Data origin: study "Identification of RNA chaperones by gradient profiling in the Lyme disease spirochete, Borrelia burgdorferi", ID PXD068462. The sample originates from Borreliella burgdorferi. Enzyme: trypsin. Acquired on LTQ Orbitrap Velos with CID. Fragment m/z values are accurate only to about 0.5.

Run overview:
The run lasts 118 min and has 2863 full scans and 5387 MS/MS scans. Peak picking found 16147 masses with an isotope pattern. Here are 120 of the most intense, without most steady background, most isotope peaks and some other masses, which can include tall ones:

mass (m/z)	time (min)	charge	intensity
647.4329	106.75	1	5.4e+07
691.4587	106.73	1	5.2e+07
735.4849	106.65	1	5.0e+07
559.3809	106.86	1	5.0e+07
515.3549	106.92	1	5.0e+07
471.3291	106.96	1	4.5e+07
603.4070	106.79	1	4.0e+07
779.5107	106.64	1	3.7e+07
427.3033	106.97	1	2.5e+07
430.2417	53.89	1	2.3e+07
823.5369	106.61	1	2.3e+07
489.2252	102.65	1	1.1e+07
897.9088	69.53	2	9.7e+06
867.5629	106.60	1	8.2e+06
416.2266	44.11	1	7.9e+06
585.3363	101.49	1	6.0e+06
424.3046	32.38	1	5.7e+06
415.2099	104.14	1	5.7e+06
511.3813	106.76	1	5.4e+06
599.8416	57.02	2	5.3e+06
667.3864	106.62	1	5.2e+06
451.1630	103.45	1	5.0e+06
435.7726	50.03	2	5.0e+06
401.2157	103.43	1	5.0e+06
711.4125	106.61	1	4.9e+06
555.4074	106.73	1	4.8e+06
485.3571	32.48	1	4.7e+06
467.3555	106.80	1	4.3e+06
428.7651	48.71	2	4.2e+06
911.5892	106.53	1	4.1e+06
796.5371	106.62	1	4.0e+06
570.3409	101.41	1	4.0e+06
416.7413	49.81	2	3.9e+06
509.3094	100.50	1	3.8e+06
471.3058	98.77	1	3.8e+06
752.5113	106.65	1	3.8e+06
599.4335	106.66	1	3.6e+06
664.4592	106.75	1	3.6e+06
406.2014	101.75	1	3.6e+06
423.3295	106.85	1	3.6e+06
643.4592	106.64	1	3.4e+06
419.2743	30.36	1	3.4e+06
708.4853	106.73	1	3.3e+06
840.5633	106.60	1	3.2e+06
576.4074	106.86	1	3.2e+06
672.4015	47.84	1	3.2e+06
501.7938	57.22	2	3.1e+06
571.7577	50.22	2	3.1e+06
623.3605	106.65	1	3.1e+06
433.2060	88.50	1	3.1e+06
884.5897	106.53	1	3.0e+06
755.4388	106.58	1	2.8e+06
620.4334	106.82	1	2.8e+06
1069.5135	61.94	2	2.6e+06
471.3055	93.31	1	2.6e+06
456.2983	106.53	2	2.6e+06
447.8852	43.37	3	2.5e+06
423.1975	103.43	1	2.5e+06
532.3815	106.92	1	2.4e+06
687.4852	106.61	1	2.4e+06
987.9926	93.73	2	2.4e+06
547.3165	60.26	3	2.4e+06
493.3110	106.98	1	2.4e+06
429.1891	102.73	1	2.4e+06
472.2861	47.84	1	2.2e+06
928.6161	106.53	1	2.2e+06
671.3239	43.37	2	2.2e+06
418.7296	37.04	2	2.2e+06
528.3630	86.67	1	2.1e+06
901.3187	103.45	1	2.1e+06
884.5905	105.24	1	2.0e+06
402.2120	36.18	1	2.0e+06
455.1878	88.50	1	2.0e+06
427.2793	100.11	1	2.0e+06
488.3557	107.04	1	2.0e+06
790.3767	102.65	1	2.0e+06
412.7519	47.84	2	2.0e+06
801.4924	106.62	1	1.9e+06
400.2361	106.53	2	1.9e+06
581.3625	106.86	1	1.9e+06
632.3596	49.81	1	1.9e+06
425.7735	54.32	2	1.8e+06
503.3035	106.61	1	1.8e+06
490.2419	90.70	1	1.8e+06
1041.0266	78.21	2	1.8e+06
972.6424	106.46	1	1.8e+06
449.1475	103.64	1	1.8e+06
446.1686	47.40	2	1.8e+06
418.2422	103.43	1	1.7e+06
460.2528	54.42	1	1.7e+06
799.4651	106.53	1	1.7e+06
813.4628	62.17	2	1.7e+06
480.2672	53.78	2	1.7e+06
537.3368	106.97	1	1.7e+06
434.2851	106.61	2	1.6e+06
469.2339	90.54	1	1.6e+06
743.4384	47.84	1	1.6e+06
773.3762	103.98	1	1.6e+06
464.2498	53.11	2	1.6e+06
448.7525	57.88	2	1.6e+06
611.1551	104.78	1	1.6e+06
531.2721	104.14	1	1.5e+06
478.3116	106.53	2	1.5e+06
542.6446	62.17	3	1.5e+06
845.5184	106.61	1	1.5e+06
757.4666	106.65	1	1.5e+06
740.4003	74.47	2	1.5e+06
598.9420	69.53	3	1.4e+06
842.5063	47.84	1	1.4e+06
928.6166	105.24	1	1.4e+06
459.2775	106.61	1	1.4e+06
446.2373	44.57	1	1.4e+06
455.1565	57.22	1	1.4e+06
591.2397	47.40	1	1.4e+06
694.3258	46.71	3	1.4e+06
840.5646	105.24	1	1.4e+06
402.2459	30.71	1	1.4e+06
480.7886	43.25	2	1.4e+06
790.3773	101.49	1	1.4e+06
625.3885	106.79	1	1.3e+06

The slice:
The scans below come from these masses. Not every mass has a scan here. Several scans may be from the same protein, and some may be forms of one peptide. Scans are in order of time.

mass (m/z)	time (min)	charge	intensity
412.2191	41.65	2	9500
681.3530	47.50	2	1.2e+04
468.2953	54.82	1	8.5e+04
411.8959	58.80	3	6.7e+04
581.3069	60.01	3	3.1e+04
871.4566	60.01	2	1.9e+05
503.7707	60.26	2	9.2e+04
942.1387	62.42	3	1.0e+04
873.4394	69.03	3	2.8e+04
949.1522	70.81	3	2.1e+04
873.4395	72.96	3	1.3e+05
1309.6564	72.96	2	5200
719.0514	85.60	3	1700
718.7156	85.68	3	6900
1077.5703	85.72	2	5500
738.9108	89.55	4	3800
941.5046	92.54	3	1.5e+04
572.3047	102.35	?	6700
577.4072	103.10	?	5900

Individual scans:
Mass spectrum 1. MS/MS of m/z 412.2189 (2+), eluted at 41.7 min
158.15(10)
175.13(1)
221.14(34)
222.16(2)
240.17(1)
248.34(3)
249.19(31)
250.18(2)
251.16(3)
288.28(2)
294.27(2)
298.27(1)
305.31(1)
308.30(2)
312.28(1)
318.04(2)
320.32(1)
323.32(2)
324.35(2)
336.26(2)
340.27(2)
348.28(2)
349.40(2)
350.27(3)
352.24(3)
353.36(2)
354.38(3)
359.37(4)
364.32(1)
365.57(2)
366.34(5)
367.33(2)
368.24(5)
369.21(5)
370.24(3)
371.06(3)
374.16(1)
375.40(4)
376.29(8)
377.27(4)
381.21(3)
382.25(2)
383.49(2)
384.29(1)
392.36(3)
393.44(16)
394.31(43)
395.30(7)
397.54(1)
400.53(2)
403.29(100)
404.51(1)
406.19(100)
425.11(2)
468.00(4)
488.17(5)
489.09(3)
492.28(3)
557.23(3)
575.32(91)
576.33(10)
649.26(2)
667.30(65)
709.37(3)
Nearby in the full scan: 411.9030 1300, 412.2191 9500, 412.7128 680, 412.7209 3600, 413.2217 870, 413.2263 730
Matches:
  TFSEAIR, probability 95%
Fragment ions: y1-NH3 = 158.15, a2 = 221.14, b2 = 249.19, y2 = 288.28, a3 = 308.30, b3 = 336.26, y3 = 359.37, parent-H2O^2+ = 403.29, y4 = 488.17, y5 = 575.32, y5 M+1 = 576.33, b6 = 649.26

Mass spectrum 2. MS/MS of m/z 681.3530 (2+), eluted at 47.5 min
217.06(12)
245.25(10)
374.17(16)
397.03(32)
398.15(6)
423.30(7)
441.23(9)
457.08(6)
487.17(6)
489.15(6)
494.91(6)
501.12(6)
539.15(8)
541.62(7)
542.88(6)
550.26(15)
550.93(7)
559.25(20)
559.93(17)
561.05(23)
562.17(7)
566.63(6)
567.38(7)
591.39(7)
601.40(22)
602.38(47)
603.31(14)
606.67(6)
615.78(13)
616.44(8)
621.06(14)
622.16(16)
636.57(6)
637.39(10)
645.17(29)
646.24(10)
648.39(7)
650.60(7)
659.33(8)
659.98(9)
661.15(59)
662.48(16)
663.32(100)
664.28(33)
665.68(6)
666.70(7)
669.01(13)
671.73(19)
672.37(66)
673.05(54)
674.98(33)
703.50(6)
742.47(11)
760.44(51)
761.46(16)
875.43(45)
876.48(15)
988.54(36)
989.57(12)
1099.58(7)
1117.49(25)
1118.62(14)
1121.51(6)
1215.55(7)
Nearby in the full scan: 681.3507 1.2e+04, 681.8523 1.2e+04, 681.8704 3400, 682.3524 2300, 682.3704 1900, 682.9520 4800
Matches:
  MLELDGTPTKEK, probability 99%
Fragment ions: a2 = 217.06, b2 = 245.25, b3 = 374.17, y9^2+ = 494.91, y10-H2O^2+ = 550.26, y10^2+ = 559.25, y5 = 602.38, y5 M+1 = 603.31, y11^2+ = 615.78, b6 = 659.33, parent-H2O^2+ = 672.37, y6 = 703.50, y7-H2O = 742.47, y7 = 760.44, y7 M+1 = 761.46, y8 = 875.43, y8 M+1 = 876.48, y9 = 988.54, y9 M+1 = 989.57, y10-H2O = 1099.58, y10 = 1117.49, y10 M+1 = 1118.62, b11 = 1215.55

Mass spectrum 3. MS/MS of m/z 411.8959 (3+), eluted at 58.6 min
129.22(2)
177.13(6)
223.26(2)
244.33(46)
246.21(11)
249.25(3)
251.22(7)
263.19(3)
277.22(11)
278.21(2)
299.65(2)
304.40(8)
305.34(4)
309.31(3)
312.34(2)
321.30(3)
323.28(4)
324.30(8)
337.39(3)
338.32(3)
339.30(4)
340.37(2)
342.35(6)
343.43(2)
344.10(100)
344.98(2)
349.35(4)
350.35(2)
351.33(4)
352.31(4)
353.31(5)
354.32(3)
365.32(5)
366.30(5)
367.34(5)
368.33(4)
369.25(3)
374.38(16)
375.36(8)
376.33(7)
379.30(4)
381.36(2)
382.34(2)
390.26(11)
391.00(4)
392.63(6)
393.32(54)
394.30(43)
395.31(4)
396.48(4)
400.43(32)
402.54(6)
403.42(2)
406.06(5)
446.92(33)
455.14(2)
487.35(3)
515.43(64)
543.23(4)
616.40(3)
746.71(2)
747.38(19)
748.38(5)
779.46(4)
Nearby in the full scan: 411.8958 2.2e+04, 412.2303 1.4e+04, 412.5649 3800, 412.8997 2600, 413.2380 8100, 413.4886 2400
Matches:
  GFHIYEIKAR, probability 99%
Fragment ions: a2 = 177.13, y4^2+ = 244.33, y2 = 246.21, b3 = 342.35, y8^3+ = 344.10, y3 or b6^2+ = 374.38, y6^2+ = 390.26, y9^3+ = 393.32, y7^2+ = 446.92, y4 = 487.35, y8^2+ = 515.43, y5 = 616.40, b6 = 747.38, b6 M+1 = 748.38, y6 = 779.46

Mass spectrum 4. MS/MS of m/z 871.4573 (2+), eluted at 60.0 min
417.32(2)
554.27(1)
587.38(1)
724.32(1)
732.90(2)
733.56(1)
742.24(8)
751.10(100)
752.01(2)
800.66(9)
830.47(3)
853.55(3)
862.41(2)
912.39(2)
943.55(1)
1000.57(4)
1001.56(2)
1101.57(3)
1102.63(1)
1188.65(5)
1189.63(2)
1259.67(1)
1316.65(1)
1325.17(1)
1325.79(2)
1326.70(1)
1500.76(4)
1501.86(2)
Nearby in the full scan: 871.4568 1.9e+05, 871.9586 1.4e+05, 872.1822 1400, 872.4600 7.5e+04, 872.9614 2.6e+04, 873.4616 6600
Matches:
  AAVPSGASTGINEAVELR, probability 99%
Fragment ions: y3 = 417.32, b7 = 554.27, y5 = 587.38, y15^2+ = 751.10, y16^2+ = 800.66, y7 = 830.47, y8 = 943.55, y9 = 1000.57, y9 M+1 = 1001.56, y10 = 1101.57, y10 M+1 = 1102.63, y11 = 1188.65, y11 M+1 = 1189.63, b15 = 1325.79, b15 M+1 = 1326.70, y15 = 1500.76, y15 M+1 = 1501.86

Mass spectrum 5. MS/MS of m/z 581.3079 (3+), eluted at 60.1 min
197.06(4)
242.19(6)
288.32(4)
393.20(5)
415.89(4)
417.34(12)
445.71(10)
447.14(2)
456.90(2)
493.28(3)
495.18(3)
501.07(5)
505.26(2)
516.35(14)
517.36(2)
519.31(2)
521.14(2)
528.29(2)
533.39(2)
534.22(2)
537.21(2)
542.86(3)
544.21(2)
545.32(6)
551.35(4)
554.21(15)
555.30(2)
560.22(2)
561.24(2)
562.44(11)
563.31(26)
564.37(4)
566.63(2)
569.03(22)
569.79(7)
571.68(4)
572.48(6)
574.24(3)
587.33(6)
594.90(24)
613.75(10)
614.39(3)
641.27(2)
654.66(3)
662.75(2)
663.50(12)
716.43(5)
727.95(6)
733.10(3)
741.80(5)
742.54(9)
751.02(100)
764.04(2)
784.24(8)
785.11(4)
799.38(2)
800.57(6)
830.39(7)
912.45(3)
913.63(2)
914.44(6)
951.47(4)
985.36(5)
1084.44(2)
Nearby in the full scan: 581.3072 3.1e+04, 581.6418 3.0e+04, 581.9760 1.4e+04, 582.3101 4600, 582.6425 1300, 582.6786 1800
The same neutral mass as scan 4, in a different charge state and at about the same time. Recurring here: that scan's b7, y3, y5, y7, y15^2+ and y16^2+.
Matches:
  AAVPSGASTGINEAVELR, probability 99%
Fragment ions: b3 = 242.19, y2 = 288.32, y3 = 417.34, y4 = 516.35, y4 M+1 = 517.36, y10^2+ = 551.35, b7 = 554.21, b7 M+1 = 555.30, y5 = 587.33, y11^2+ = 594.90, b14^2+ = 613.75, b8 = 641.27, b15^2+ = 663.50, y6 = 716.43, b16^2+ = 727.95, y15^2+ = 751.02, b10 = 799.38, y16^2+ = 800.57, y7 = 830.39, b11 = 912.45, b11 M+1 = 913.63

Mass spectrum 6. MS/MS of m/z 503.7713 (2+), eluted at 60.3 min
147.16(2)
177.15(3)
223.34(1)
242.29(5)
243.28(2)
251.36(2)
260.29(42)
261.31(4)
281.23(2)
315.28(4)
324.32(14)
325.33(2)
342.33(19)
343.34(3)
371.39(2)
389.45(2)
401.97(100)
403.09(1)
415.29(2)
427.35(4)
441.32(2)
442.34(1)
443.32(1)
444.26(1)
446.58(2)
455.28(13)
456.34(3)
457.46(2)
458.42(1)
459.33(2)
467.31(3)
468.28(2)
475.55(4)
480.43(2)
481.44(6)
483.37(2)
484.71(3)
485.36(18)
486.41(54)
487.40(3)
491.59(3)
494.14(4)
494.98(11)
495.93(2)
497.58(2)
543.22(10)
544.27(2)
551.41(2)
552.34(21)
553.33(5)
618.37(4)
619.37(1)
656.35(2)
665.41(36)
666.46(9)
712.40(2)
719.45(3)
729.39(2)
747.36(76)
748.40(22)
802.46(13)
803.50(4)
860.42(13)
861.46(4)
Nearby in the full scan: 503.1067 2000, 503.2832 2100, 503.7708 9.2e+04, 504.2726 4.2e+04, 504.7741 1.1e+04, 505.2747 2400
Against scan 3, this peptide measures about 227.14 Da lighter. Shared peaks include scan 3's b3 and b6. Shifted by that mass, divided by the ion's charge: scan 3's y4 to 260.29 (y2 here), y6 to 552.34 (y4 here), y8^2+ to 401.97 (y6^2+ here).
Matches:
  GFHIYEIK, probability 99%
Fragment ions: y1 = 147.16, a2 = 177.15, y2-H2O = 242.29, y2 = 260.29, b3-H2O or y5-H2O^2+ = 324.32, b3 = 342.33, y6^2+ = 401.97, a4 = 427.35, b4 = 455.28, b4 M+1 = 456.34, parent-H2O^2+ = 494.98, y4 = 552.34, y4 M+1 = 553.33, b5 = 618.37, b5 M+1 = 619.37, y5 = 665.41, y5 M+1 = 666.46, a6 = 719.45, b6-H2O = 729.39, b6 = 747.36, b6 M+1 = 748.40, y6 = 802.46, y6 M+1 = 803.50, b7 = 860.42, b7 M+1 = 861.46

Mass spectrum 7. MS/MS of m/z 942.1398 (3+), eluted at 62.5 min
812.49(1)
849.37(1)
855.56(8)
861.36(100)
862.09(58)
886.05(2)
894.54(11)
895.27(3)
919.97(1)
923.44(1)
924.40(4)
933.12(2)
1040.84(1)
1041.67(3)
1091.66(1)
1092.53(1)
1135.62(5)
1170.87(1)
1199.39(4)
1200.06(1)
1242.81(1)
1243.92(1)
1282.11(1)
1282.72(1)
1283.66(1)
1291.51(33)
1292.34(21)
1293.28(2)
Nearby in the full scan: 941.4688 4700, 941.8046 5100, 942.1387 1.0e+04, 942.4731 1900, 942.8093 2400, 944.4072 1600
Matches:
  AAVPSGASTGINEAVELRDGDKSVYMGK with an M+2 precursor, probability 80%
  AAVPSGASTGIN(deam)EAVELRDGDKSVYMGK with an M+1 precursor, probability 10%
Fragment ions under the best match: y25-NH3^3+ or y25-H2O^3+ = 855.56, y25^3+ = 861.36, b18^2+ = 862.09, b11-H2O or y26^3+ = 894.54, y23^2+ = 1199.39, y25^2+ = 1291.51

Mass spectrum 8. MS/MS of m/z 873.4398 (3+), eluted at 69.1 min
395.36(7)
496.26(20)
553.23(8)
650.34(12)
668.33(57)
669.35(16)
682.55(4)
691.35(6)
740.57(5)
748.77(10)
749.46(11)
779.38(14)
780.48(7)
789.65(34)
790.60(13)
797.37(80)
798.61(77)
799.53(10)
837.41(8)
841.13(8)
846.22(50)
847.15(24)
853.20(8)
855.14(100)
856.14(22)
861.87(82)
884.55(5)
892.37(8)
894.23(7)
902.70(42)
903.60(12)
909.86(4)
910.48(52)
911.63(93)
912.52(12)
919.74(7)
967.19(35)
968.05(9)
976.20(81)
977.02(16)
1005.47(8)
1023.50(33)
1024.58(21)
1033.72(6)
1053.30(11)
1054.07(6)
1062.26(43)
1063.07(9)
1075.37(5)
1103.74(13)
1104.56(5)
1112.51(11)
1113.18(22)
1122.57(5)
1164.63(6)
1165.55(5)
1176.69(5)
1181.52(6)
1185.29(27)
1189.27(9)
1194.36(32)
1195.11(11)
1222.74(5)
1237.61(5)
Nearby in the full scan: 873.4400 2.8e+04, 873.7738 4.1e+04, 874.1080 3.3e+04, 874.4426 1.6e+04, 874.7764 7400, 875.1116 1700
Matches:
  QIIDSRGNPTVEADVILEDGTYGR, probability 99%
Fragment ions: y3 = 395.36, y4 = 496.26, y5 = 553.23, y6-H2O = 650.34, y6 = 668.33, y6 M+1 = 669.35, b13^2+ = 691.35, b14^2+ = 748.77, y7-H2O = 779.38, y7-H2O M+1 = 780.48, b15-H2O^2+ = 789.65, y7 = 797.37, b16^2+ = 855.14, b8 = 884.55, y8-H2O = 892.37, b17-H2O^2+ = 902.70, y8 = 910.48, b17^2+ = 911.63, b18-H2O^2+ = 967.19, b18^2+ = 976.20, y9-H2O = 1005.47, y9 = 1023.50, y9 M+1 = 1024.58, b19^2+ = 1033.72, b20-H2O^2+ = 1053.30, b20^2+ = 1062.26, b21-H2O^2+ = 1103.74, b21^2+ = 1112.51, y10 = 1122.57, b11-NH3 = 1164.63, b11-NH3 M+1 = 1165.55, b11 = 1181.52, b22-H2O^2+ = 1185.29, y22^2+ = 1189.27, b22^2+ = 1194.36, b23^2+ = 1222.74, y11 = 1237.61

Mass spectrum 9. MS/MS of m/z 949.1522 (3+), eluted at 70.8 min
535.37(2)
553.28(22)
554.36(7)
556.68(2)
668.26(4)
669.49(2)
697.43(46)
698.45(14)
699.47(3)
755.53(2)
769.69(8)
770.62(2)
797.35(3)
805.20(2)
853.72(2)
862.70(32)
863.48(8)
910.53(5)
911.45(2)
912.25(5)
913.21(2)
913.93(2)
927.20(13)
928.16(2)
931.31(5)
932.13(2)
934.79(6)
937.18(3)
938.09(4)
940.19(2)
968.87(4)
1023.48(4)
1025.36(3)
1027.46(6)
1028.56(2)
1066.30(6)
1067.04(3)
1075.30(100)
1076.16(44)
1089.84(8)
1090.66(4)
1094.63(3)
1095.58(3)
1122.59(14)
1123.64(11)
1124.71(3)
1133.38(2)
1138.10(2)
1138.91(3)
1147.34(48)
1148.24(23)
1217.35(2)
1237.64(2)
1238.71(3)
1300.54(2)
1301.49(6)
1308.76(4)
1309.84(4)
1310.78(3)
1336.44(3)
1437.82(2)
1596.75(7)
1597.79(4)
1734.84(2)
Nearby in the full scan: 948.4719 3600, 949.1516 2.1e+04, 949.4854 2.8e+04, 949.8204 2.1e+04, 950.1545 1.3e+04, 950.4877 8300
Against scan 8, the neutral mass is about 227.14 Da heavier. Shared peaks include scan 8's y5, y6, y7, y8, y9, y10 and y11. Moved by the same mass, divided by the ion's charge: that scan's b13^2+ to 805.20 (b15^2+ here), b14^2+ to 862.70 (b16^2+ here), b17^2+ to 1025.36 (b19^2+ here), b18^2+ to 1089.84 (b20^2+ here), b19^2+ to 1147.34 (b21^2+ here).
Matches:
  ARQIIDSRGNPTVEADVILEDGTYGR, probability 99%
Fragment ions: y5 = 553.28, y5 M+1 = 554.36, y6 = 668.26, b6 = 697.43, b6 M+1 = 698.45, y7 = 797.35, b15^2+ = 805.20, b16^2+ = 862.70, y8 = 910.53, y8 M+1 = 911.45, b17^2+ = 912.25, y9 = 1023.48, b19^2+ = 1025.36, y20^2+ = 1075.30, b20^2+ = 1089.84, b10-NH3 = 1094.63, y10 = 1122.59, y10 M+1 = 1123.64, b21^2+ = 1147.34, y11 = 1237.64, y12 = 1308.76, b25^2+ = 1336.44, y13 = 1437.82, y16 = 1734.84

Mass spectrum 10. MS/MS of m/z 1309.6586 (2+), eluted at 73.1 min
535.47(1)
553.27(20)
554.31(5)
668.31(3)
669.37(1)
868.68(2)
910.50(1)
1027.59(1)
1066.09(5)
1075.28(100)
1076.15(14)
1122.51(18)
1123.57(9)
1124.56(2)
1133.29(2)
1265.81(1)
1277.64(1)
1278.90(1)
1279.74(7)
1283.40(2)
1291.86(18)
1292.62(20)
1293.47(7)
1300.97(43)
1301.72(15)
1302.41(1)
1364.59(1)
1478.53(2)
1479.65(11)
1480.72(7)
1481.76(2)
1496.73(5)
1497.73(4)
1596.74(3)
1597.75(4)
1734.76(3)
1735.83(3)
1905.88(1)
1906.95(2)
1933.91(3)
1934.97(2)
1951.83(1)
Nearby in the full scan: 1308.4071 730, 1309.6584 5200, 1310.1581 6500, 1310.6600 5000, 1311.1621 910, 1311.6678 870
The same neutral mass as scan 8, in a different charge state, but 4 min later. Shared peaks include that scan's y5, y6, y8 and y10.
Matches:
  QIIDSRGNPTVEADVILEDGTYGR, probability 90%
Fragment ions: y5 = 553.27, y5 M+1 = 554.31, y6 = 668.31, y6 M+1 = 669.37, y8 = 910.50, y20-H2O^2+ = 1066.09, y20^2+ = 1075.28, y10 = 1122.51, y10 M+1 = 1123.57, b12-H2O = 1292.62, b12-H2O M+1 = 1293.47, parent-H2O^2+ = 1300.97, b14-NH3 = 1479.65, b14-NH3 M+1 = 1480.72, b14 = 1496.73, b14 M+1 = 1497.73, y16 = 1734.76, y16 M+1 = 1735.83, b18-NH3 = 1933.91, b18-NH3 M+1 = 1934.97

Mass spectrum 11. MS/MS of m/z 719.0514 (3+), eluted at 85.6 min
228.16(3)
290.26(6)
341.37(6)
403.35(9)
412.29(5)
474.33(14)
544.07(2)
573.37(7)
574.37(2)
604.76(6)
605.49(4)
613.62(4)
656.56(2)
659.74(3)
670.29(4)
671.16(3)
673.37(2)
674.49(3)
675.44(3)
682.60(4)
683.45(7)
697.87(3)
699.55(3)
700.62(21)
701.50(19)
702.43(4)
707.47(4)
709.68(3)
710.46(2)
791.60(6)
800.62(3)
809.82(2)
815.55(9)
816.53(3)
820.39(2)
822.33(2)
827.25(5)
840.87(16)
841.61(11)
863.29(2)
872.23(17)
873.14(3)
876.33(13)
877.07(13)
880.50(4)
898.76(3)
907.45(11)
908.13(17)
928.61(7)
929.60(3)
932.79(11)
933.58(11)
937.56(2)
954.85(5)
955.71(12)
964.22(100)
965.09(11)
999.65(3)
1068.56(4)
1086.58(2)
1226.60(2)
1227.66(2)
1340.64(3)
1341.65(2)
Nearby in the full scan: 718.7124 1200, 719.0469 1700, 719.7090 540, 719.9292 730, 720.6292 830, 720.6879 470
Matches:
  NIIAPELEGMSALNQVAIDR with an M+1 precursor, probability 99%
Fragment ions: b2 = 228.16, y2 = 290.26, b3 = 341.37, y3 = 403.35, b4 = 412.29, y4 = 474.33, y10^2+ = 544.07, y5 = 573.37, y5 M+1 = 574.37, y6-H2O = 683.45, y6 = 701.50, b15^2+ = 791.60, y7 = 815.55, y7 M+1 = 816.53, b16^2+ = 840.87, y16^2+ = 872.23, b17^2+ = 876.33, b8 = 880.50, y17^2+ = 907.45, y8 = 928.61, y8 M+1 = 929.60, b9 = 937.56, y18^2+ = 964.22, y9 = 999.65, b10 = 1068.56, y10 = 1086.58, b12 = 1226.60

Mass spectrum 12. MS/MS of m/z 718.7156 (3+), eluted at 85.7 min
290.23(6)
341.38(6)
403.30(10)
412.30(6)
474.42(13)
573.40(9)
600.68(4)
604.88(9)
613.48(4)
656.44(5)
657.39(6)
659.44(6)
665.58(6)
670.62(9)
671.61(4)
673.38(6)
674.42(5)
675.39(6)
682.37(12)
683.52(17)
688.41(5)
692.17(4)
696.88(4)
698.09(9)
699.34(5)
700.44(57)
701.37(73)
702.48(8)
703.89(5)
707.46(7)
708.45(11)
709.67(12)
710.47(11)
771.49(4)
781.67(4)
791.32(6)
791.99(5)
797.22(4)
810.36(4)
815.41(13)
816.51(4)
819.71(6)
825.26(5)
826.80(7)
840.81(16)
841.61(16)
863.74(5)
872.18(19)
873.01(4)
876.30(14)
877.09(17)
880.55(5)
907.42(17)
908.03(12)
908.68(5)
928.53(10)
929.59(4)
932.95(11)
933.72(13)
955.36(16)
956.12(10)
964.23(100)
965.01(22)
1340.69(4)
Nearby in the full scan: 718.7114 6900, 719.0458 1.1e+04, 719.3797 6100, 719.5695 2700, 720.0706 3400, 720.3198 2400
Matches:
  NIIAPELEGMSALNQVAIDR, probability 90%
Fragment ions: y2 = 290.23, y3 = 403.30, b4 = 412.30, y4 = 474.42, y5 = 573.40, b12-H2O^2+ = 604.88, b13^2+ = 670.62, y6 = 701.37, b15^2+ = 791.32, y7 = 815.41, y7 M+1 = 816.51, b16^2+ = 840.81, y16^2+ = 872.18, b17^2+ = 876.30, b8 = 880.55, y17^2+ = 907.42, y8 = 928.53, y8 M+1 = 929.59, b18^2+ = 932.95, y18^2+ = 964.23

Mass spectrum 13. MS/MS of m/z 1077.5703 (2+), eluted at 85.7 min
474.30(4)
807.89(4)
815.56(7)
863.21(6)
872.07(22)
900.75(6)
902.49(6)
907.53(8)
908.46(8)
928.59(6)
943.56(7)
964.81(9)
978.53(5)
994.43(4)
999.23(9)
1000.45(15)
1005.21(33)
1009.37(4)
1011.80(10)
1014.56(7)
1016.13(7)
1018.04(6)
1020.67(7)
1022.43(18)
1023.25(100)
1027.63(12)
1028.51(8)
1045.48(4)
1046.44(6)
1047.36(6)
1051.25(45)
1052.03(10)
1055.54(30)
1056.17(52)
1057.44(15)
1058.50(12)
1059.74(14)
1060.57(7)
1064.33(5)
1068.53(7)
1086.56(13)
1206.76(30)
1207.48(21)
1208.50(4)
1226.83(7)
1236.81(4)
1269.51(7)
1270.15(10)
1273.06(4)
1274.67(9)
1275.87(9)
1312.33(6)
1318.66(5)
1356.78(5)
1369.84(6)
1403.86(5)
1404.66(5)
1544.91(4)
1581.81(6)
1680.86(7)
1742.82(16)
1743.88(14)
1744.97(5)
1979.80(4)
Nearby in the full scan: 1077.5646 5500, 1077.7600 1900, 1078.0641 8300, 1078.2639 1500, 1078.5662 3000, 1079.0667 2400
The same neutral mass as scan 12, in a different charge state and at about the same time. The peaks in common include scan 12's y4, y7, y8, y16^2+ and y17^2+.
Matches:
  NIIAPELEGMSALNQVAIDR, probability 90%
Fragment ions: y4 = 474.30, y7 = 815.56, y16^2+ = 872.07, y17^2+ = 907.53, y8 = 928.59, y9 = 999.23, y19-H2O^2+ = 1011.80, y19^2+ = 1020.67, y10 = 1086.56, y12 = 1274.67, y12 M+1 = 1275.87, y13 = 1403.86, b15 = 1581.81, b16 = 1680.86, y16 = 1742.82, y16 M+1 = 1743.88, b19 = 1979.80

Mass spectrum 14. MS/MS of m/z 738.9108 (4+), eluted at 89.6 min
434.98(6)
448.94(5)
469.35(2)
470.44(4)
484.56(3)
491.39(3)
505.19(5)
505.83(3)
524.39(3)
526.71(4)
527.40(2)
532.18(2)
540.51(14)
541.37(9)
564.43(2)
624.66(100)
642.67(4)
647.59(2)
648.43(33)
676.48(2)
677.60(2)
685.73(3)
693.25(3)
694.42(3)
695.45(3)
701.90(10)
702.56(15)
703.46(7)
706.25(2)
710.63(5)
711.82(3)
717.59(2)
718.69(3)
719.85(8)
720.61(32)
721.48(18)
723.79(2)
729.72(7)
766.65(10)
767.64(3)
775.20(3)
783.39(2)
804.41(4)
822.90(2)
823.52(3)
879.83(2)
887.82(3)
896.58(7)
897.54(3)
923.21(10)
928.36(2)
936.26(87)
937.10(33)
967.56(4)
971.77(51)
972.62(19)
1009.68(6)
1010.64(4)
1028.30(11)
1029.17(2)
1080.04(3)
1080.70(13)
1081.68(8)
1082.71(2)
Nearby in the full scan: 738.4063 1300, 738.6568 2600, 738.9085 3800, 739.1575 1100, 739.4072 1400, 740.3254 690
Matches:
  AIENIKNIIAPELEGMSALNQVAIDRK with an M+2 precursor, probability 85%
  AIENIKNIIAPELEGMSALN(deam)QVAIDRK with an M+1 precursor, probability 10%
Fragment ions under the best match: y17^3+ = 624.66, y18^3+ = 648.43, y13^2+ = 701.90, y14^2+ = 766.65, b8 = 896.58, b8 M+1 = 897.54, y25^3+ = 923.21, y17^2+ = 936.26, y18^2+ = 971.77, b9 = 1009.68, b9 M+1 = 1010.64, y19^2+ = 1028.30, b10 = 1080.70, b10 M+1 = 1081.68

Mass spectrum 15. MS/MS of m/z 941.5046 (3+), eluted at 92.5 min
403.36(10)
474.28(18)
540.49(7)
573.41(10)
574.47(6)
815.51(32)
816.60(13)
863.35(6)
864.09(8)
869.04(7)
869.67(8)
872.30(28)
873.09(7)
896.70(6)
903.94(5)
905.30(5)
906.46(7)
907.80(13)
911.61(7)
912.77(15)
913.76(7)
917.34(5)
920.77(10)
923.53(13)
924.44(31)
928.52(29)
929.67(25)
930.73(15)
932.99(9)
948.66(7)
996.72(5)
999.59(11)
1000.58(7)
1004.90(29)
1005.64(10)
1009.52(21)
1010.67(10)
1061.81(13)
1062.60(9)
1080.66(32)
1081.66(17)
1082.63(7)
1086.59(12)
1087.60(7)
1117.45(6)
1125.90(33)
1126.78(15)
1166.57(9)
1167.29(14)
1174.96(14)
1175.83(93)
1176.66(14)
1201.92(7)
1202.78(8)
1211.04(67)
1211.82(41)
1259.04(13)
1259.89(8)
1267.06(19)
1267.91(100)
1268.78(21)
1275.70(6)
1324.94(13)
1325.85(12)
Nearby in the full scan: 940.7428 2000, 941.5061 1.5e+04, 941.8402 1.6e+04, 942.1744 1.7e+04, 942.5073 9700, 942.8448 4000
Against scan 13, the neutral mass is about 668.37 Da heavier. The peaks in common include scan 13's y4, y7, y8, y9, y10, y16^2+ and y17^2+.
Matches:
  AIENIKNIIAPELEGMSALNQVAIDR, probability 99%
Fragment ions: y3 = 403.36, y4 = 474.28, y5 = 573.41, y7 = 815.51, y7 M+1 = 816.60, b16^2+ = 869.04, y16^2+ = 872.30, y17^2+ = 907.80, b17^2+ = 912.77, y8 = 928.52, y9 = 999.59, y9 M+1 = 1000.58, b19^2+ = 1004.90, b9 = 1009.52, b9 M+1 = 1010.67, b20^2+ = 1061.81, b10 = 1080.66, b10 M+1 = 1081.66, y10 = 1086.59, y10 M+1 = 1087.60, b21^2+ = 1125.90, b23^2+ = 1211.04, b24^2+ = 1267.06, b25^2+ = 1324.94

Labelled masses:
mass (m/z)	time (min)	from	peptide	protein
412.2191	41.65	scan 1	TFSEAIR	eno
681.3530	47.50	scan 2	MLELDGTPTKEK	eno
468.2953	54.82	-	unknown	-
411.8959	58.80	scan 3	GFHIYEIKAR	eno
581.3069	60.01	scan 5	AAVPSGASTGINEAVELR	eno
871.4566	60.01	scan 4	AAVPSGASTGINEAVELR	eno
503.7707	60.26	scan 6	GFHIYEIK	eno
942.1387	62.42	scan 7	AAVPSGASTGINEAVELRDGDKSVYMGK with an M+2 precursor (uncertain)	eno
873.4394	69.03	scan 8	QIIDSRGNPTVEADVILEDGTYGR	eno
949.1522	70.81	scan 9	ARQIIDSRGNPTVEADVILEDGTYGR	eno
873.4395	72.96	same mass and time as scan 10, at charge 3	QIIDSRGNPTVEADVILEDGTYGR	eno
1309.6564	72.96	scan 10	QIIDSRGNPTVEADVILEDGTYGR	eno
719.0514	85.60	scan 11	NIIAPELEGMSALNQVAIDR with an M+1 precursor	eno
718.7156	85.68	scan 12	NIIAPELEGMSALNQVAIDR	eno
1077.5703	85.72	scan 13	NIIAPELEGMSALNQVAIDR	eno
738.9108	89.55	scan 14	AIENIKNIIAPELEGMSALNQVAIDRK with an M+2 precursor	eno
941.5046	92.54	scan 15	AIENIKNIIAPELEGMSALNQVAIDR	eno
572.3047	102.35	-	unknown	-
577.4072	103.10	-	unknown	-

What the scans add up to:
- Scans 1, 2, 3, 4, 5, 6, 7, 8, 9, 10, 11, 12, 13, 14 and 15: 11 peptides of Enolase (eno, O51312). These scans cover residues 2-63, 68-106 and 175-181 of its 433 residues.